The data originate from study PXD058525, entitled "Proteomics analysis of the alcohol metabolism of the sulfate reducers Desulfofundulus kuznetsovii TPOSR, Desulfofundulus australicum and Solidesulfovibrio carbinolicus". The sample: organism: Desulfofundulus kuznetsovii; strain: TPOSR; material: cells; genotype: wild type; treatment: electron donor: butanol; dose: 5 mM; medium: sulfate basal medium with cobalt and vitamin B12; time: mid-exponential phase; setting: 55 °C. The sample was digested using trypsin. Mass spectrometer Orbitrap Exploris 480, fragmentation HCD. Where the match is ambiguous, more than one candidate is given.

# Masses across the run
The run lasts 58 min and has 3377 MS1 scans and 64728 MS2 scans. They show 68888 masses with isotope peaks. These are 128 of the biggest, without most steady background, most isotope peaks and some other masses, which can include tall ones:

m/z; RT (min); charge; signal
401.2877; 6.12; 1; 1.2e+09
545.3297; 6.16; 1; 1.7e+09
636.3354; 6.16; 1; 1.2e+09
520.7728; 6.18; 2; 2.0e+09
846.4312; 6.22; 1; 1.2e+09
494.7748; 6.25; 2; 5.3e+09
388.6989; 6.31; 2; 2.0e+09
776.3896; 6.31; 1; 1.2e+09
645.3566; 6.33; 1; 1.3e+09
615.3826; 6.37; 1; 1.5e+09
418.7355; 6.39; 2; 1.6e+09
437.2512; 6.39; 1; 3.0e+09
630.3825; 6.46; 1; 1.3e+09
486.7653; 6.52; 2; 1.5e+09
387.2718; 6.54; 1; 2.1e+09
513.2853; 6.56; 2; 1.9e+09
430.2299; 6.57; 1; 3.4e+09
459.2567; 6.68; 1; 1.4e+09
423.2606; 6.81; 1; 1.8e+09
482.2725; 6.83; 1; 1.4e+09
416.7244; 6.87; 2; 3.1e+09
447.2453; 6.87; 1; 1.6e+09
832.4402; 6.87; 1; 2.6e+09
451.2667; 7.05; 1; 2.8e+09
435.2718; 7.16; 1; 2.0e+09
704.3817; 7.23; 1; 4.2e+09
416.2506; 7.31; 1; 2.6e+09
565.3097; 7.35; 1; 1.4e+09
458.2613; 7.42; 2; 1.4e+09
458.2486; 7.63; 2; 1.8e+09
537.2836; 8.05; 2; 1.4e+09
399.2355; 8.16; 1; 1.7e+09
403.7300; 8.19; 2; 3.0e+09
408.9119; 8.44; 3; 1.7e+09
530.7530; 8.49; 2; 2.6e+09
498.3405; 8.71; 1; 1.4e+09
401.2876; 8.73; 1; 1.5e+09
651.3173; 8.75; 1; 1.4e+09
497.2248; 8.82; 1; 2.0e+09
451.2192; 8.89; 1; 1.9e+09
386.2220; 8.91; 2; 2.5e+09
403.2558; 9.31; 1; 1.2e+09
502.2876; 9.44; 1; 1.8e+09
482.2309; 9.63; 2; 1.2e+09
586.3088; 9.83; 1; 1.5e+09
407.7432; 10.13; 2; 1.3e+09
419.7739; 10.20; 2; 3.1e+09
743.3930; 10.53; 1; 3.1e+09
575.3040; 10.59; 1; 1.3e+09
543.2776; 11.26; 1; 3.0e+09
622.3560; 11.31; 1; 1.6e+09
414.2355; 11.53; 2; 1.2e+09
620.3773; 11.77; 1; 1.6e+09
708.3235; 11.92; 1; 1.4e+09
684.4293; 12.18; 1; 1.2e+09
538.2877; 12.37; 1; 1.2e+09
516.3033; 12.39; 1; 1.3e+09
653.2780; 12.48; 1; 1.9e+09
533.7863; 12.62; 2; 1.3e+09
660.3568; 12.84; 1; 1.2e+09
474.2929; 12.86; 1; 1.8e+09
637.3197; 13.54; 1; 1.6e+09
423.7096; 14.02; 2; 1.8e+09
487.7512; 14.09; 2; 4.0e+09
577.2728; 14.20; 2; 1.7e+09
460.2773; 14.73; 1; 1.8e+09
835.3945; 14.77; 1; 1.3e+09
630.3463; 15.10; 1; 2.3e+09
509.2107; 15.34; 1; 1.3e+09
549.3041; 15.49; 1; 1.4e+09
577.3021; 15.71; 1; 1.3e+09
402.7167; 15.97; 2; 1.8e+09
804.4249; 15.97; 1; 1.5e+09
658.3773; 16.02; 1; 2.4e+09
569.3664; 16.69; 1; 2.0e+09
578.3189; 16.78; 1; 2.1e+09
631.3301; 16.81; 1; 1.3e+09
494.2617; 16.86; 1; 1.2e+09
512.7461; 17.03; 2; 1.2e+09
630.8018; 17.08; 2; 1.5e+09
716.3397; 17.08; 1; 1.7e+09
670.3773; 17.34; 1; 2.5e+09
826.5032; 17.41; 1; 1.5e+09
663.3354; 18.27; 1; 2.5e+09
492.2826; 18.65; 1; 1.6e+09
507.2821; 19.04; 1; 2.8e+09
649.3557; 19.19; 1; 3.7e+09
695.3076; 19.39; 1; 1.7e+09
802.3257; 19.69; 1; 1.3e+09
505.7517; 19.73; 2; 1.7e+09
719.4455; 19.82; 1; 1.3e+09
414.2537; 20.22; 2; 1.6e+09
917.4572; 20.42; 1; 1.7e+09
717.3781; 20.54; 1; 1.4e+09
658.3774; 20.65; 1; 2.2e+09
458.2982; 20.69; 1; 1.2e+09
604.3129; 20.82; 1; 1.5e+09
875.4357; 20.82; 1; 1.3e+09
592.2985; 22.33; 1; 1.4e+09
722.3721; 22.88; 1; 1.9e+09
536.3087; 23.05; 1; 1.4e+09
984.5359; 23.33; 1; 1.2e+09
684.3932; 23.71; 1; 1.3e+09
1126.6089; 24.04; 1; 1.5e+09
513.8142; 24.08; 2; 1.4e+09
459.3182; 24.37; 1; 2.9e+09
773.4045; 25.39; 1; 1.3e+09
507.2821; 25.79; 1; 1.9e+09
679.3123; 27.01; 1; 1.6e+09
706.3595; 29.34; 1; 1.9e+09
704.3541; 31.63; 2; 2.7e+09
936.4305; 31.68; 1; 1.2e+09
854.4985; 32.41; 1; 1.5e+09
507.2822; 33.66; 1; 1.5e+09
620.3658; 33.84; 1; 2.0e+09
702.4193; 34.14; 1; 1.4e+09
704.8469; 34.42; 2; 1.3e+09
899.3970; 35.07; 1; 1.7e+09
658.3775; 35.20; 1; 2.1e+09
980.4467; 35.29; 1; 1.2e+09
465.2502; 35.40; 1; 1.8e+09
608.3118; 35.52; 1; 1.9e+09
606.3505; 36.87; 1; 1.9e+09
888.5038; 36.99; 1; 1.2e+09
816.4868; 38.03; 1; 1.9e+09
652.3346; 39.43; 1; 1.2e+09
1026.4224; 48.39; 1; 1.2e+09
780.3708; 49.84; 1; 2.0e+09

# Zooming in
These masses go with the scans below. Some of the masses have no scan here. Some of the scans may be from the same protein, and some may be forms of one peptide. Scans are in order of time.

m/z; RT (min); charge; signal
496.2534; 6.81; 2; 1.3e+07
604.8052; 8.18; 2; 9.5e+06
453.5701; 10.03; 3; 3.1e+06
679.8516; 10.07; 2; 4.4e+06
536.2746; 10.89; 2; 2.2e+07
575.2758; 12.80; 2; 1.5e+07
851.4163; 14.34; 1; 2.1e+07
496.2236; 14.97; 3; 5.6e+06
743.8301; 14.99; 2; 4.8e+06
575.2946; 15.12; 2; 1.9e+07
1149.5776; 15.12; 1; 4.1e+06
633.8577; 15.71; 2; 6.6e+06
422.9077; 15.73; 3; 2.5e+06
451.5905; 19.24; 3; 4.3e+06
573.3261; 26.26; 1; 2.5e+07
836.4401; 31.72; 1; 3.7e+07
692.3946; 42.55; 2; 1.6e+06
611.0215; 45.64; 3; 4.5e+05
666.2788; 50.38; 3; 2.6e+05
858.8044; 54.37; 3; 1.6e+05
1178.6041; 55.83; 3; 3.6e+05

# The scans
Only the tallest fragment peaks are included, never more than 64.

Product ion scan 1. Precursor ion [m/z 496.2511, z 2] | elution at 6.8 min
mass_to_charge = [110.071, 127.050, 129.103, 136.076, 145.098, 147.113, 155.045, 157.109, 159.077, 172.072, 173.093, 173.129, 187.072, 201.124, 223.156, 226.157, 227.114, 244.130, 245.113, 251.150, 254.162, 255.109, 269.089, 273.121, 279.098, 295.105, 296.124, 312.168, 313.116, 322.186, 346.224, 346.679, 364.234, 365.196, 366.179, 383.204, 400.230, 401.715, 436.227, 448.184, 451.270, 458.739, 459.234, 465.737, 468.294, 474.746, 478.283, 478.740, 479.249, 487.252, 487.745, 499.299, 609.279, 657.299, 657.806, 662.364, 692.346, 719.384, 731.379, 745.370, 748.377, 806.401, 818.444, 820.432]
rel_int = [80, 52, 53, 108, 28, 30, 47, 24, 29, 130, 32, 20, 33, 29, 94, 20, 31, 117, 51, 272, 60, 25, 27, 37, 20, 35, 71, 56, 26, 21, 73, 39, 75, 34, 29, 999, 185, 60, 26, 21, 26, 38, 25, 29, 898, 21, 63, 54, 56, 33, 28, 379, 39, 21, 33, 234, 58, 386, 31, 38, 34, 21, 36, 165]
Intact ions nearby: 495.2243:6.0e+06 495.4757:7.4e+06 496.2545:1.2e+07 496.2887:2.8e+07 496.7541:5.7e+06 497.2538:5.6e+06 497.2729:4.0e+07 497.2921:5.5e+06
Call: GNTGYVRPQ
Estimated probability: 99%
Annotated peaks: 244.13 [y2], 400.23 [y3], 499.30 [y4], 662.36 [y5], 719.38 [y6], 820.43 [y7], 172.07 [b2], 273.12 [b3], 748.38 [b7], 383.20 [y3-NH3], 401.72 [y7-H2O²⁺], 458.74 [y8-H2O²⁺], 155.05 [b2-NH3], 255.11 [b3-H2O], 313.12 [b4-NH3], 366.18 [b7-NH3²⁺], 159.08 [int(TG)], 254.16 [int(RP)], 136.08 [imm Y]

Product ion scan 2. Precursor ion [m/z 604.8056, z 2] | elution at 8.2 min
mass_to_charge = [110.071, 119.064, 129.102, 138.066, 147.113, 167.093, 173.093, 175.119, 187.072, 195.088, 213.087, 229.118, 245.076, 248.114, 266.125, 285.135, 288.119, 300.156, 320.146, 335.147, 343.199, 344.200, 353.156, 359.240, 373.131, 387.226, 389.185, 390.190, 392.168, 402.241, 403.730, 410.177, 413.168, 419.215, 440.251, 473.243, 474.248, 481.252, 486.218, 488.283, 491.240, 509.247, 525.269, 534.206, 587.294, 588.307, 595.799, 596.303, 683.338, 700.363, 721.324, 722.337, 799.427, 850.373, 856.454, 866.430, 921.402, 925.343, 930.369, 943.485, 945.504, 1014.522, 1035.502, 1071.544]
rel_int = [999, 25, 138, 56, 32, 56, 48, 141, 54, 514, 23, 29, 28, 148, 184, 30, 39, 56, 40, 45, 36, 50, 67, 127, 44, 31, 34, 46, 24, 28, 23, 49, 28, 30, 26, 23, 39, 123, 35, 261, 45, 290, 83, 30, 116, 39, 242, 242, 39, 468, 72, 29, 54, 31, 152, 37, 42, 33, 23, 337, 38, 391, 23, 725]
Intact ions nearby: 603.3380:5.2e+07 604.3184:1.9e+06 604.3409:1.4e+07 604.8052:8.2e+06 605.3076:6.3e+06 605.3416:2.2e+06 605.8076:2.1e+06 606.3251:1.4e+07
Call: HGASGVPDEAIR
Estimated probability: 99%
Annotated peaks: 175.12 [y1], 359.24 [y3], 488.28 [y4], 700.36 [y6], 799.43 [y7], 856.45 [y8], 943.49 [y9], 1014.52 [y10], 1071.54 [y11], 195.09 [b2], 266.13 [b3], 353.16 [b4], 410.18 [b5], 509.25 [b6], 721.32 [b8], 850.37 [b9], 921.40 [b10], 683.34 [y6-NH3], 248.11 [b3-H2O], 335.15 [b4-H2O], 392.17 [b5-H2O], 491.24 [b6-H2O], 167.09 [a2], 481.25 [a6], 595.80 [precursor-H2O²⁺], 213.09 [int(PD)], 245.08 [int(DE)], 413.17 [int(PDEA)], 110.07 [imm H], 596.30 [precursor-H2O²⁺ isotope]

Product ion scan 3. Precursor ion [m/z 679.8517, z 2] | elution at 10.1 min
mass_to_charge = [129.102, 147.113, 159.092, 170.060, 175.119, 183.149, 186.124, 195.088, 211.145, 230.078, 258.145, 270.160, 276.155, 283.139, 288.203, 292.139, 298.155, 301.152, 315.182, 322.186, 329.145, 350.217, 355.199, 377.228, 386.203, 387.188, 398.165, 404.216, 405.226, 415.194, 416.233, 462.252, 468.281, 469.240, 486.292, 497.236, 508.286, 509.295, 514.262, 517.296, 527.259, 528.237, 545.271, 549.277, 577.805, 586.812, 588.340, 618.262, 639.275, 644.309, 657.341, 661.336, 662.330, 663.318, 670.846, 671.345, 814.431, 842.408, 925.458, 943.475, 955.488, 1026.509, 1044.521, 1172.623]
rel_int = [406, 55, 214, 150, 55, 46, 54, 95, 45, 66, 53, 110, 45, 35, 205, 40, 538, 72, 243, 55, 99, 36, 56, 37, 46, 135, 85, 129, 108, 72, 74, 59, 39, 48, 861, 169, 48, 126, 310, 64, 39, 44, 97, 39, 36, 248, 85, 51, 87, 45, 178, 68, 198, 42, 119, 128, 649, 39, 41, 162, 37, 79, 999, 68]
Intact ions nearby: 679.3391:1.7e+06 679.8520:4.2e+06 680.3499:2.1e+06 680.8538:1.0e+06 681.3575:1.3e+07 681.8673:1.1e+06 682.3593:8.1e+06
Call: WKTEPEAIQEK
Estimated probability: 99%
Annotated peaks: 147.11 [y1], 276.16 [y2], 404.22 [y3], 517.30 [y4], 588.34 [y5], 814.43 [y7], 943.48 [y8], 1044.52 [y9], 1172.62 [y10], 586.81 [y10²⁺], 315.18 [b2], 416.23 [b3], 545.27 [b4], 842.41 [b7], 955.49 [b8], 129.10 [y1-H2O], 258.15 [y2-H2O], 386.20 [y3-H2O], 387.19 [y3-NH3], 925.46 [y8-H2O], 1026.51 [y9-H2O], 577.81 [y10-H2O²⁺], 298.16 [b2-NH3], 527.26 [b4-H2O], 469.24 [b8-H2O²⁺], 670.85 [precursor-H2O²⁺], 671.35 [precursor-NH3²⁺], 159.09 [imm W]

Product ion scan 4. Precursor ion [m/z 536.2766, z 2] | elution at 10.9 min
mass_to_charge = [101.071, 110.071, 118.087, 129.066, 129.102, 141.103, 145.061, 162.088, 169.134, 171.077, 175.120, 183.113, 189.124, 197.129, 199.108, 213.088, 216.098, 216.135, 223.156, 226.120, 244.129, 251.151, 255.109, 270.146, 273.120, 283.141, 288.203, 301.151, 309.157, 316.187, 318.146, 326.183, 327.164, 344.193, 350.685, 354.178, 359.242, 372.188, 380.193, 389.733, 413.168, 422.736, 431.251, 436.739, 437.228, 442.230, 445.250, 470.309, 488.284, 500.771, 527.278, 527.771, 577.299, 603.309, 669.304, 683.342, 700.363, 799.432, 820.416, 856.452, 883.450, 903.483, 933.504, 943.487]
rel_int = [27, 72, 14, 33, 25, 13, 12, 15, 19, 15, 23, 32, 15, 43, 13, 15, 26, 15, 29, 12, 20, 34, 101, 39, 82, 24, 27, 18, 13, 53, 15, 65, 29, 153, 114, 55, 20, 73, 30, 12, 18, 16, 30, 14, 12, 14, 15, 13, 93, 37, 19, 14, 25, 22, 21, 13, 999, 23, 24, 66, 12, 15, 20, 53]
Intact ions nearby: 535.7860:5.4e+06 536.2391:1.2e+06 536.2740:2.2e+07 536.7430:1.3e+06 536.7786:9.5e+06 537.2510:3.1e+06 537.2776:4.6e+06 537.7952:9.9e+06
Against scan 2, the neutral mass is about 137.06 Da lighter. The peaks in common include scan 2's y1, y3, y4, y6, y7, y8 and y9. Shifted by that mass: scan 2's b3 to 129.07 (b2 here), b4 to 216.10 (b3 here), b5 to 273.12 (b4 here), b6 to 372.19 (b5 here).
Call: GASGVPDEAIR
Estimated probability: 99%
Annotated peaks: 175.12 [y1], 288.20 [y2], 359.24 [y3], 488.28 [y4], 603.31 [y5], 700.36 [y6], 350.69 [y6²⁺], 799.43 [y7], 856.45 [y8], 943.49 [y9], 129.07 [b2], 216.10 [b3], 273.12 [b4], 372.19 [b5], 683.34 [y6-NH3], 255.11 [b4-H2O], 354.18 [b5-H2O], 101.07 [a2], 344.19 [a5], 145.06 [int(SG)], 169.13 [int(VP-CO)], 197.13 [int(VP)], 213.09 [int(PD)], 226.12 [int(SGV-H2O)], 244.13 [int(SGV)], 413.17 [int(PDEA)]

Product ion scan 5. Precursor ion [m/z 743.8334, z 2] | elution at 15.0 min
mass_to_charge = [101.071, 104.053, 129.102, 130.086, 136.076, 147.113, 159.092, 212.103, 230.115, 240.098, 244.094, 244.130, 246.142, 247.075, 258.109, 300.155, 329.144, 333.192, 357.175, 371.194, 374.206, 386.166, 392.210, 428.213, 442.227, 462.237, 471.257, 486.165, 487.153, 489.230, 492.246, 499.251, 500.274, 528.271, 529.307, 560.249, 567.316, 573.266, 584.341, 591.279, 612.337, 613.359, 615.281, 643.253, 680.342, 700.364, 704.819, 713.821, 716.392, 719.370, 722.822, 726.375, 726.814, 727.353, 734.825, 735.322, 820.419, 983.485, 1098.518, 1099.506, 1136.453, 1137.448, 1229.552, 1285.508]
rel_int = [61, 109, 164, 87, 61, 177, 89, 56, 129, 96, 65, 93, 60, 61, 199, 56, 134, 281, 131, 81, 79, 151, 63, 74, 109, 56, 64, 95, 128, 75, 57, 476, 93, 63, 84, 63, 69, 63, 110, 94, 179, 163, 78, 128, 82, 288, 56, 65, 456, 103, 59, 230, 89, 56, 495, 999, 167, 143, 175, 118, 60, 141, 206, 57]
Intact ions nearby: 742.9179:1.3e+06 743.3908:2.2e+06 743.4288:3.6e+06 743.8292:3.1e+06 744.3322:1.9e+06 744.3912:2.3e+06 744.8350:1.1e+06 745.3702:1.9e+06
Call: QEMDYTKEEWK
Estimated probability: 99%
Annotated peaks: 147.11 [y1], 333.19 [y2], 462.24 [y3], 591.28 [y4], 719.37 [y5], 820.42 [y6], 983.49 [y7], 492.25 [y7²⁺], 1098.52 [y8], 1229.55 [y9], 615.28 [y9²⁺], 258.11 [b2], 129.10 [y1-H2O], 130.09 [y1-NH3], 573.27 [y4-H2O], 240.10 [b2-H2O], 486.17 [b4-H2O], 487.15 [b4-NH3], 1136.45 [b9-H2O], 1137.45 [b9-NH3], 101.07 [a1], 230.12 [a2], 734.83 [precursor-H2O²⁺], 735.32 [precursor-NH3²⁺], 247.08 [int(MD)], 104.05 [imm M], 136.08 [imm Y], 159.09 [imm W]

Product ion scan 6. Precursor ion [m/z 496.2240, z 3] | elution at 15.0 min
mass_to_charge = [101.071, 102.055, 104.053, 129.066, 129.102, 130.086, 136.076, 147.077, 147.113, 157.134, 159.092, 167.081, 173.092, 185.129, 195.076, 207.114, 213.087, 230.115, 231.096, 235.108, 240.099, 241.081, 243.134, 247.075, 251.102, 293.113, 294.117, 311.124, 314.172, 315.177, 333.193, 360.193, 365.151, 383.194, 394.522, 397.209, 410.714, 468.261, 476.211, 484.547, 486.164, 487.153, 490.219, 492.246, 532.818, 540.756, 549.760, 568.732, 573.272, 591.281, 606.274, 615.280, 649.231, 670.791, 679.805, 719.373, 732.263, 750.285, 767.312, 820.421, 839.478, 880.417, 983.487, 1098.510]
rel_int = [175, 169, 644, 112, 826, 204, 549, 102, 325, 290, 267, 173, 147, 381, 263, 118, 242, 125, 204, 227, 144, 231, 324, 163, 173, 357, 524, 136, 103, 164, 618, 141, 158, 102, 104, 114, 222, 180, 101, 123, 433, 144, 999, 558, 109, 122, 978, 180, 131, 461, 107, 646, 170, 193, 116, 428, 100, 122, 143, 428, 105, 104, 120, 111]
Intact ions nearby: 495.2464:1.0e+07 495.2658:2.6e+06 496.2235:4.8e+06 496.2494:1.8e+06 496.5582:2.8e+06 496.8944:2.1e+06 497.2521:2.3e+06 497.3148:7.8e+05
Same neutral mass as scan 5, in a different charge state and at about the same time. Shared peaks include that scan's y2, y4, y5, y6, y7, y7²⁺, y8 and y9²⁺.
Call: QEMDYTKEEWK
Estimated probability: 99%
Annotated peaks: 147.11 [y1], 333.19 [y2], 591.28 [y4], 719.37 [y5], 360.19 [y5²⁺], 820.42 [y6], 410.71 [y6²⁺], 983.49 [y7], 492.25 [y7²⁺], 1098.51 [y8], 549.76 [y8²⁺], 615.28 [y9²⁺], 679.81 [y10²⁺], 129.10 [y1-H2O], 130.09 [y1-NH3], 573.27 [y4-H2O], 540.76 [y8-H2O²⁺], 606.27 [y9-H2O²⁺], 670.79 [y10-H2O²⁺], 240.10 [b2-H2O], 241.08 [b2-NH3], 486.16 [b4-H2O], 487.15 [b4-NH3], 649.23 [b5-H2O], 750.29 [b6-H2O], 568.73 [b9-H2O²⁺], 101.07 [a1], 230.12 [a2], 490.22 [precursor-H2O³⁺], 247.08 [int(MD)], 102.06 [imm E], 104.05 [imm M], 136.08 [imm Y], 159.09 [imm W]

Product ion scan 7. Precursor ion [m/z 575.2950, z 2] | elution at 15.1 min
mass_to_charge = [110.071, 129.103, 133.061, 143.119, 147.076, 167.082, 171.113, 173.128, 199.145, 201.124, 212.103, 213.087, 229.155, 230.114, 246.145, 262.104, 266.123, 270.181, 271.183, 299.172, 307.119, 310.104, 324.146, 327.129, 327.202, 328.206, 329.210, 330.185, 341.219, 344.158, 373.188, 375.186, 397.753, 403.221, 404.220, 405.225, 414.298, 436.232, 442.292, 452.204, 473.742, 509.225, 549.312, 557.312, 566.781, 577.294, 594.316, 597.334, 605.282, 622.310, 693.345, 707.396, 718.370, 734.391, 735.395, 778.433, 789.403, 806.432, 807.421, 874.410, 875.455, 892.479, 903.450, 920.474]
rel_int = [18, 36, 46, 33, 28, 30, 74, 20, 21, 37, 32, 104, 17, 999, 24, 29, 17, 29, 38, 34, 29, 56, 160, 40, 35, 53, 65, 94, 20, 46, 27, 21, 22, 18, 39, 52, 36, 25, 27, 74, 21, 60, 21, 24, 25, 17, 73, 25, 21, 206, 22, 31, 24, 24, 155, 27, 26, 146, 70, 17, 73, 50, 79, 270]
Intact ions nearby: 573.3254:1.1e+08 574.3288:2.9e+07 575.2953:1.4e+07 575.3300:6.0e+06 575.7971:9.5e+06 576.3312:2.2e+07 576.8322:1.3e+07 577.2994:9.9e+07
Call: WHQGIIANPN
Estimated probability: 99%
Annotated peaks: 133.06 [y1], 230.11 [y2], 344.16 [y3], 324.15 [b2], 452.20 [b3], 509.23 [b4], 622.31 [b5], 735.40 [b6], 806.43 [b7], 920.47 [b8], 212.10 [y2-H2O], 213.09 [y2-NH3], 327.13 [y3-NH3], 473.74 [y9-NH3²⁺], 605.28 [b5-NH3], 718.37 [b6-NH3], 789.40 [b7-NH3], 903.45 [b8-NH3], 594.32 [a5], 707.40 [a6], 778.43 [a7], 892.48 [a8], 566.78 [precursor-NH3²⁺], 143.12 [int(GI-CO)], 171.11 [int(GI)], 266.12 [int(HQ)], 299.17 [int(QGI)], 436.23 [int(HQGI)], 110.07 [imm H]

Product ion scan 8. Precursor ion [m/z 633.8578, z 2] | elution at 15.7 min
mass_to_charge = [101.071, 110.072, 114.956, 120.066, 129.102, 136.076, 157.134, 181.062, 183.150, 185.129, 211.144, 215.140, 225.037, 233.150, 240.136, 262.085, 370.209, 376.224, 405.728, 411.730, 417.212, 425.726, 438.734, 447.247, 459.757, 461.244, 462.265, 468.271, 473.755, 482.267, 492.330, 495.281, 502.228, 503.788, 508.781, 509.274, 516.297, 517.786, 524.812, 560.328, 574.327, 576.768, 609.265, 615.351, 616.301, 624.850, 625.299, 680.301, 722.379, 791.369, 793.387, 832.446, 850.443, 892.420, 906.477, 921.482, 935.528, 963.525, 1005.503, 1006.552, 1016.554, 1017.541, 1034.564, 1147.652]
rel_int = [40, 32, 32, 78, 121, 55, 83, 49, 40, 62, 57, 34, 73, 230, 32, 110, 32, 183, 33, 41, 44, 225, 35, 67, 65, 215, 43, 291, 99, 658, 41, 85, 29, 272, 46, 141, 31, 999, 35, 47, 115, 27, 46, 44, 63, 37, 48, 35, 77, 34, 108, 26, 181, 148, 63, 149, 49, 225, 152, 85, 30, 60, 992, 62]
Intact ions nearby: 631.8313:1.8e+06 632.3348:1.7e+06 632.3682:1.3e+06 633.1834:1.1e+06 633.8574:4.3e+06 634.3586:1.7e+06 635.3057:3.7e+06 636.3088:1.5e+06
Call: KILHDDQLAIT
Estimated probability: 99%
Annotated peaks: 120.07 [y1], 233.15 [y2], 492.33 [b4], 722.38 [b6], 850.44 [b7], 425.73 [b7²⁺], 963.53 [b8], 482.27 [b8²⁺], 1034.56 [b9], 517.79 [b9²⁺], 1147.65 [b10], 574.33 [b10²⁺], 215.14 [y2-H2O], 417.21 [b7-NH3²⁺], 473.76 [b8-NH3²⁺], 1016.55 [b9-H2O], 1017.54 [b9-NH3], 508.78 [b9-H2O²⁺], 509.27 [b9-NH3²⁺], 935.53 [a8], 624.85 [precursor-H2O²⁺], 157.13 [int(LA-CO)], 185.13 [int(LA)], 101.07 [imm Q], 110.07 [imm H]

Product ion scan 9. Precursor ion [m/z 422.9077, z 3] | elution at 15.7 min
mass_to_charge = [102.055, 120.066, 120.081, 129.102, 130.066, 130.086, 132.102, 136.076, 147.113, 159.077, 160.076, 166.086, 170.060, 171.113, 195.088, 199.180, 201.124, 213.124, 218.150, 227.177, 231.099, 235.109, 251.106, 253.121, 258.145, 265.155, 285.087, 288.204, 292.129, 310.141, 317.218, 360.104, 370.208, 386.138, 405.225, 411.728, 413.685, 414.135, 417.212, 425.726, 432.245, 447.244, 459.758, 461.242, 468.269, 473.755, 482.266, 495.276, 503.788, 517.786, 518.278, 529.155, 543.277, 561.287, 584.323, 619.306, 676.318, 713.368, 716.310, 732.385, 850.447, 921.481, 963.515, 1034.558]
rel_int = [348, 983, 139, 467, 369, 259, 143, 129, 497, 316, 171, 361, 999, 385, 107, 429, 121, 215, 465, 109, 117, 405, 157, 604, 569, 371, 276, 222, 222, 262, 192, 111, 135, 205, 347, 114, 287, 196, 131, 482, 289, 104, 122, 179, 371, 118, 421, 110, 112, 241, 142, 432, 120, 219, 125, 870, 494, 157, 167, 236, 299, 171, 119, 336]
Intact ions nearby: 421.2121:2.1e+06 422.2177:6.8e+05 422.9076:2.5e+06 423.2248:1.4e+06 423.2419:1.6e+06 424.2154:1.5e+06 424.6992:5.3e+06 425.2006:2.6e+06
Same neutral mass as scan 8, in a different charge state and at about the same time. The peaks in common include scan 8's b7, b7²⁺, b8, b8²⁺, b9, b9²⁺ and y1.
Call: KILHDDQLAIT
Estimated probability: 60%
Annotated peaks: 120.07 [y1], 850.45 [b7], 425.73 [b7²⁺], 963.52 [b8], 482.27 [b8²⁺], 1034.56 [b9], 517.79 [b9²⁺], 102.06 [y1-H2O], 561.29 [y10-NH3²⁺], 417.21 [b7-NH3²⁺], 473.76 [b8-NH3²⁺]

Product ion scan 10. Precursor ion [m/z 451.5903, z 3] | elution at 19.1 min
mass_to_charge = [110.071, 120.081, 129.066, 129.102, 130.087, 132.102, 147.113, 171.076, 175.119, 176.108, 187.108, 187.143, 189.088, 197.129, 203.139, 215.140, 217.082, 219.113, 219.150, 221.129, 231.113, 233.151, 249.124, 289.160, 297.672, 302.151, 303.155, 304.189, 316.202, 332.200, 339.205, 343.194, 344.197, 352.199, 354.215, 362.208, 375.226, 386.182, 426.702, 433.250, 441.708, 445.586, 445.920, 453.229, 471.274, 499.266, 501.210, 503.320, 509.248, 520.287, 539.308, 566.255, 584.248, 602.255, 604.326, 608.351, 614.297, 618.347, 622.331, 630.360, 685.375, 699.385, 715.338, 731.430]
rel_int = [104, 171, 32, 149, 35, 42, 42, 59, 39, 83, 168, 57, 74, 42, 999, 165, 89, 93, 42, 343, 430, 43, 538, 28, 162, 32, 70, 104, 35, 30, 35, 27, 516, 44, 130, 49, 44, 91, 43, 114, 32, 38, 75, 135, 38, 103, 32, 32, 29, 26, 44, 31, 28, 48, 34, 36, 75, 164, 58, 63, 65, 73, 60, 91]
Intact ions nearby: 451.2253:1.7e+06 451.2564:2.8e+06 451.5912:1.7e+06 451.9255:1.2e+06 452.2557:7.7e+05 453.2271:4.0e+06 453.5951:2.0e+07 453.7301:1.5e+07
Call: HKENLLDKVEK
Estimated probability: 90%
Annotated peaks: 147.11 [y1], 375.23 [y3], 503.32 [y4], 618.35 [y5], 731.43 [y6], 608.35 [y10²⁺], 509.25 [b4], 622.33 [b5], 539.31 [b9²⁺], 129.10 [y1-H2O], 130.09 [y1-NH3], 471.27 [y8-NH3²⁺], 604.33 [b5-H2O], 303.16 [b5-NH3²⁺], 445.59 [precursor-H2O³⁺], 110.07 [imm H]

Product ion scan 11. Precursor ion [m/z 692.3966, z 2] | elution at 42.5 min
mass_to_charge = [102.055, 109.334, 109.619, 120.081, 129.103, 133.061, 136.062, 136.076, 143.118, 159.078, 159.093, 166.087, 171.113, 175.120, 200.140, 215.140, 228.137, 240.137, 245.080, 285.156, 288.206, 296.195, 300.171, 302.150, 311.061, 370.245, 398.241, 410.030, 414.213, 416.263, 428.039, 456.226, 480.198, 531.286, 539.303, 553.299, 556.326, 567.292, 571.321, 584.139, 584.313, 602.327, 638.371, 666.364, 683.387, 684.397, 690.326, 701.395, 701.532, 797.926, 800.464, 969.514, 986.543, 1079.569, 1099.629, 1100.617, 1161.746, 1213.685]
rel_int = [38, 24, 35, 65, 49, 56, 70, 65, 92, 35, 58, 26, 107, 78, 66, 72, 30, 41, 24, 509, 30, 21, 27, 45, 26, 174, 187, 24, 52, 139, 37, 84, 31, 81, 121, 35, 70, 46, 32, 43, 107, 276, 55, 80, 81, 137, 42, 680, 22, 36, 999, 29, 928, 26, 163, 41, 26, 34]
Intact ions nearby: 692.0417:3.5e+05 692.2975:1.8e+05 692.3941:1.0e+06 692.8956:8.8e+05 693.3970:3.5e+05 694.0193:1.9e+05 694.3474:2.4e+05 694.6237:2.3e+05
Call: GLNLWVVADQLR
Estimated probability: 90%
Annotated peaks: 175.12 [y1], 288.21 [y2], 416.26 [y3], 531.29 [y4], 602.33 [y5], 701.40 [y6], 800.46 [y7], 986.54 [y8], 1099.63 [y9], 171.11 [b2], 285.16 [b3], 398.24 [b4], 683.39 [b6], 969.51 [y8-NH3], 567.29 [b5-NH3], 666.36 [b6-NH3], 143.12 [a2], 370.25 [a4], 200.14 [int(LN-CO)], 228.14 [int(LN)], 300.17 [int(LW)], 414.21 [int(NLW)], 159.09 [imm W]

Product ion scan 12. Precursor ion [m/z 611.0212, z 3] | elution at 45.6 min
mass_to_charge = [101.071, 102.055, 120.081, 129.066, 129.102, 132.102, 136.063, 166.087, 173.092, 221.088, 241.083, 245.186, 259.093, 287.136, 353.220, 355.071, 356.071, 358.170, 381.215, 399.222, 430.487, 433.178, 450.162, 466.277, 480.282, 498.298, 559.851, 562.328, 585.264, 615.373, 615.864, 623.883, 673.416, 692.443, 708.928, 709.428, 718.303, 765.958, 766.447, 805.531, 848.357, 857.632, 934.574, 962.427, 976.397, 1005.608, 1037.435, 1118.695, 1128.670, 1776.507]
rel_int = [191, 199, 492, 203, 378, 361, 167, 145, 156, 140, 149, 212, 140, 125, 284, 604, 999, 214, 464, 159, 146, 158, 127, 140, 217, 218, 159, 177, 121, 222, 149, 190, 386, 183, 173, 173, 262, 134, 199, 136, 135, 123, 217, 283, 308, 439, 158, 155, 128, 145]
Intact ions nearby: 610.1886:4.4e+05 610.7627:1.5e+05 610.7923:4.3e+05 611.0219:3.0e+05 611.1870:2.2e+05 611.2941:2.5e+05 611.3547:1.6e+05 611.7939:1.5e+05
Call: GAATNAVQIAELLIKYR
Estimated probability: 99%
Annotated peaks: 466.28 [y3], 692.44 [y5], 805.53 [y6], 934.57 [y7], 1005.61 [y8], 1118.70 [y9], 559.85 [y9²⁺], 623.88 [y10²⁺], 673.42 [y11²⁺], 708.93 [y12²⁺], 765.96 [y13²⁺], 129.07 [b2], 562.33 [y4-NH3], 615.37 [y10-NH3²⁺], 101.07 [a2], 287.14 [int(ATN)], 358.17 [int(AATN)], 102.06 [imm E], 709.43 [y12²⁺ isotope]

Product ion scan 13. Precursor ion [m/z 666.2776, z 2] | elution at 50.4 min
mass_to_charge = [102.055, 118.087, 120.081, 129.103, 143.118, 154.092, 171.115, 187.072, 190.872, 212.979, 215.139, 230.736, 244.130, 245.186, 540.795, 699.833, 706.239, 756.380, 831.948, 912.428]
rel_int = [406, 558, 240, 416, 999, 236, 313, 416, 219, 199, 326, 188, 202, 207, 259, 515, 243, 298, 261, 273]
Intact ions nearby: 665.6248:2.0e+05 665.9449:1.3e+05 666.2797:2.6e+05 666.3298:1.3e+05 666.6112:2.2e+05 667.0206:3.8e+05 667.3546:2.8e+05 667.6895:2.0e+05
Call: unknown

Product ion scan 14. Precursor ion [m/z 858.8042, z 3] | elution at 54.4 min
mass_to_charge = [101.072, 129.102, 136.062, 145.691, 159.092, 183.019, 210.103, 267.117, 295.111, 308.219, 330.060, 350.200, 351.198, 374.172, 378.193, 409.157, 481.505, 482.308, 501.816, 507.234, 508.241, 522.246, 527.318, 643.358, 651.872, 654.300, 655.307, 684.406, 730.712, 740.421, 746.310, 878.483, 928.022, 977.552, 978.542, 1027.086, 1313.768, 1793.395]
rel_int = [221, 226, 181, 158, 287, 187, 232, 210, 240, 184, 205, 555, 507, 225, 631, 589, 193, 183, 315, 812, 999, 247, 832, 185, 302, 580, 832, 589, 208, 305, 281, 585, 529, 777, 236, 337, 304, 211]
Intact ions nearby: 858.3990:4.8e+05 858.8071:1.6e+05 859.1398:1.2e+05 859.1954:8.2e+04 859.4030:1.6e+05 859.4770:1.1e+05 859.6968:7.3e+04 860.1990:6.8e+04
Call: MYNIVVVGASGAVGQEILKVLEER
Estimated probability: 90%
Annotated peaks: 1313.77 [y11], 878.48 [y17²⁺], 928.02 [y18²⁺], 977.55 [y19²⁺], 1027.09 [y20²⁺], 295.11 [b2], 409.16 [b3], 522.25 [b4], 267.12 [a2], 101.07 [imm Q]

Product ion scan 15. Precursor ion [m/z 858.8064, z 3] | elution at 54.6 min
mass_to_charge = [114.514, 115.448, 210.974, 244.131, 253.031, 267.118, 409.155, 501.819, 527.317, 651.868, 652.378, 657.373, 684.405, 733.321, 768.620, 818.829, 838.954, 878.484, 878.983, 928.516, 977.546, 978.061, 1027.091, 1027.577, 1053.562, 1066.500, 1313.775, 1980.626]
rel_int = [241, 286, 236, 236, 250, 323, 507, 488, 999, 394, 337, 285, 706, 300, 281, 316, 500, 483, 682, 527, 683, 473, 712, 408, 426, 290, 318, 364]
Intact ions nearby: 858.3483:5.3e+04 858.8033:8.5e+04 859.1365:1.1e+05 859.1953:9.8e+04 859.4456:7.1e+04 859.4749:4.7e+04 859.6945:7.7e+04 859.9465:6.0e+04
Same precursor as scan 14 and at about the same time. Shared peaks include scan 14's b3, y17²⁺, y19²⁺ and y20²⁺.
Call: MYNIVVVGASGAVGQEILKVLEER
Estimated probability: 60%
Annotated peaks: 657.37 [y11²⁺], 878.48 [y17²⁺], 977.55 [y19²⁺], 1027.09 [y20²⁺], 409.16 [b3], 267.12 [a2], 878.98 [y17²⁺ isotope]

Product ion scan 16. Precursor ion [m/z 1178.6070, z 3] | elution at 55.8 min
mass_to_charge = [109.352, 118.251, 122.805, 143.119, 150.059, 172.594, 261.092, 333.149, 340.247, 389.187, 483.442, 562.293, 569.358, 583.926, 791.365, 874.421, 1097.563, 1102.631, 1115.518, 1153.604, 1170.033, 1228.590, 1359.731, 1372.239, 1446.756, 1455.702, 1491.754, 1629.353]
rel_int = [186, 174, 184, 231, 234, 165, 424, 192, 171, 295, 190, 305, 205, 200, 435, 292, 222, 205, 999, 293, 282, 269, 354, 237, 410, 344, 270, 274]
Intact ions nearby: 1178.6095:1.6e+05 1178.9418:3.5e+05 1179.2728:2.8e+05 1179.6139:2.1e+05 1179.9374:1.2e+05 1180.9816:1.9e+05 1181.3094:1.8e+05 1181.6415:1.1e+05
Call: AVLDGGDYPPKVFPYQIAFNLIPHIDVFQEM
Estimated probability: 60%
Annotated peaks: 150.06 [y1], 1115.52 [y9], 1228.59 [y10], 1455.70 [y12], 1372.24 [y23²⁺], 791.37 [b8], 874.42 [b16²⁺], 1153.60 [b21²⁺], 261.09 [y2-H2O], 143.12 [a2]

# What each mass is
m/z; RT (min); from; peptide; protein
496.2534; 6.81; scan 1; GNTGYVRPQ; Ferredoxin (A0A1M6I7X9)
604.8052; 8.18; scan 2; HGASGVPDEAIR; Fructose-bisphosphate aldolase, class II (A0A1M6KCB1)
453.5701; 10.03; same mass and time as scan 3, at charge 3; WKTEPEAIQEK; Ferredoxin (A0A1M6I7X9)
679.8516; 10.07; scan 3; WKTEPEAIQEK; Ferredoxin (A0A1M6I7X9)
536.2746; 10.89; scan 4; GASGVPDEAIR; Fructose-bisphosphate aldolase, class II (A0A1M6KCB1)
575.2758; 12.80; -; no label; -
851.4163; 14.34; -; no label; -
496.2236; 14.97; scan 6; QEMDYTKEEWK; asd
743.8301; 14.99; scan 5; QEMDYTKEEWK; asd
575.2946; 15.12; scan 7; WHQGIIANPN; asd
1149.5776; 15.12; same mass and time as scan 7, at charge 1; WHQGIIANPN; asd
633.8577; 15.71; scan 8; KILHDDQLAIT; asd
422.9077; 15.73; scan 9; KILHDDQLAIT (uncertain); asd, if the peptide is right
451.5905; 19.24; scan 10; HKENLLDKVEK; Ferredoxin (A0A1M6I7X9)
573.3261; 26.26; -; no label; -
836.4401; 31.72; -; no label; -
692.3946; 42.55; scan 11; GLNLWVVADQLR; asd
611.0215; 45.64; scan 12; GAATNAVQIAELLIKYR; asd
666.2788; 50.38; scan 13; no label; -
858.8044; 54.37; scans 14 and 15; MYNIVVVGASGAVGQEILKVLEER; asd
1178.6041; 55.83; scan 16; AVLDGGDYPPKVFPYQIAFNLIPHIDVFQEM (uncertain); asd, if the peptide is right

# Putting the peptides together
- Scans 1, 3 and 10: 3 peptides of Ferredoxin (SAMN02745219_02238, A0A1M6I7X9, Desulfofundulus thermosubterraneus). These scans cover residues 14-24, 51-59 and 245-255 of its 368 residues.
- Scans 2 and 4: 2 peptides of Fructose-bisphosphate aldolase, class II (SAMN02745219_02846, A0A1M6KCB1, Desulfofundulus thermosubterraneus). These scans cover residues 208-219 of its 286 residues.
- Scans 5, 6, 7, 8, 11, 12 and 14: 6 peptides of Aspartate-semialdehyde dehydrogenase (asd, A0A1M6B6U7, Desulfofundulus thermosubterraneus). These scans cover residues 1-24, 116-125, 200-210, 217-227, 303-314 and 316-332 of its 338 residues. Scans 9, 15 and 16 may belong here too.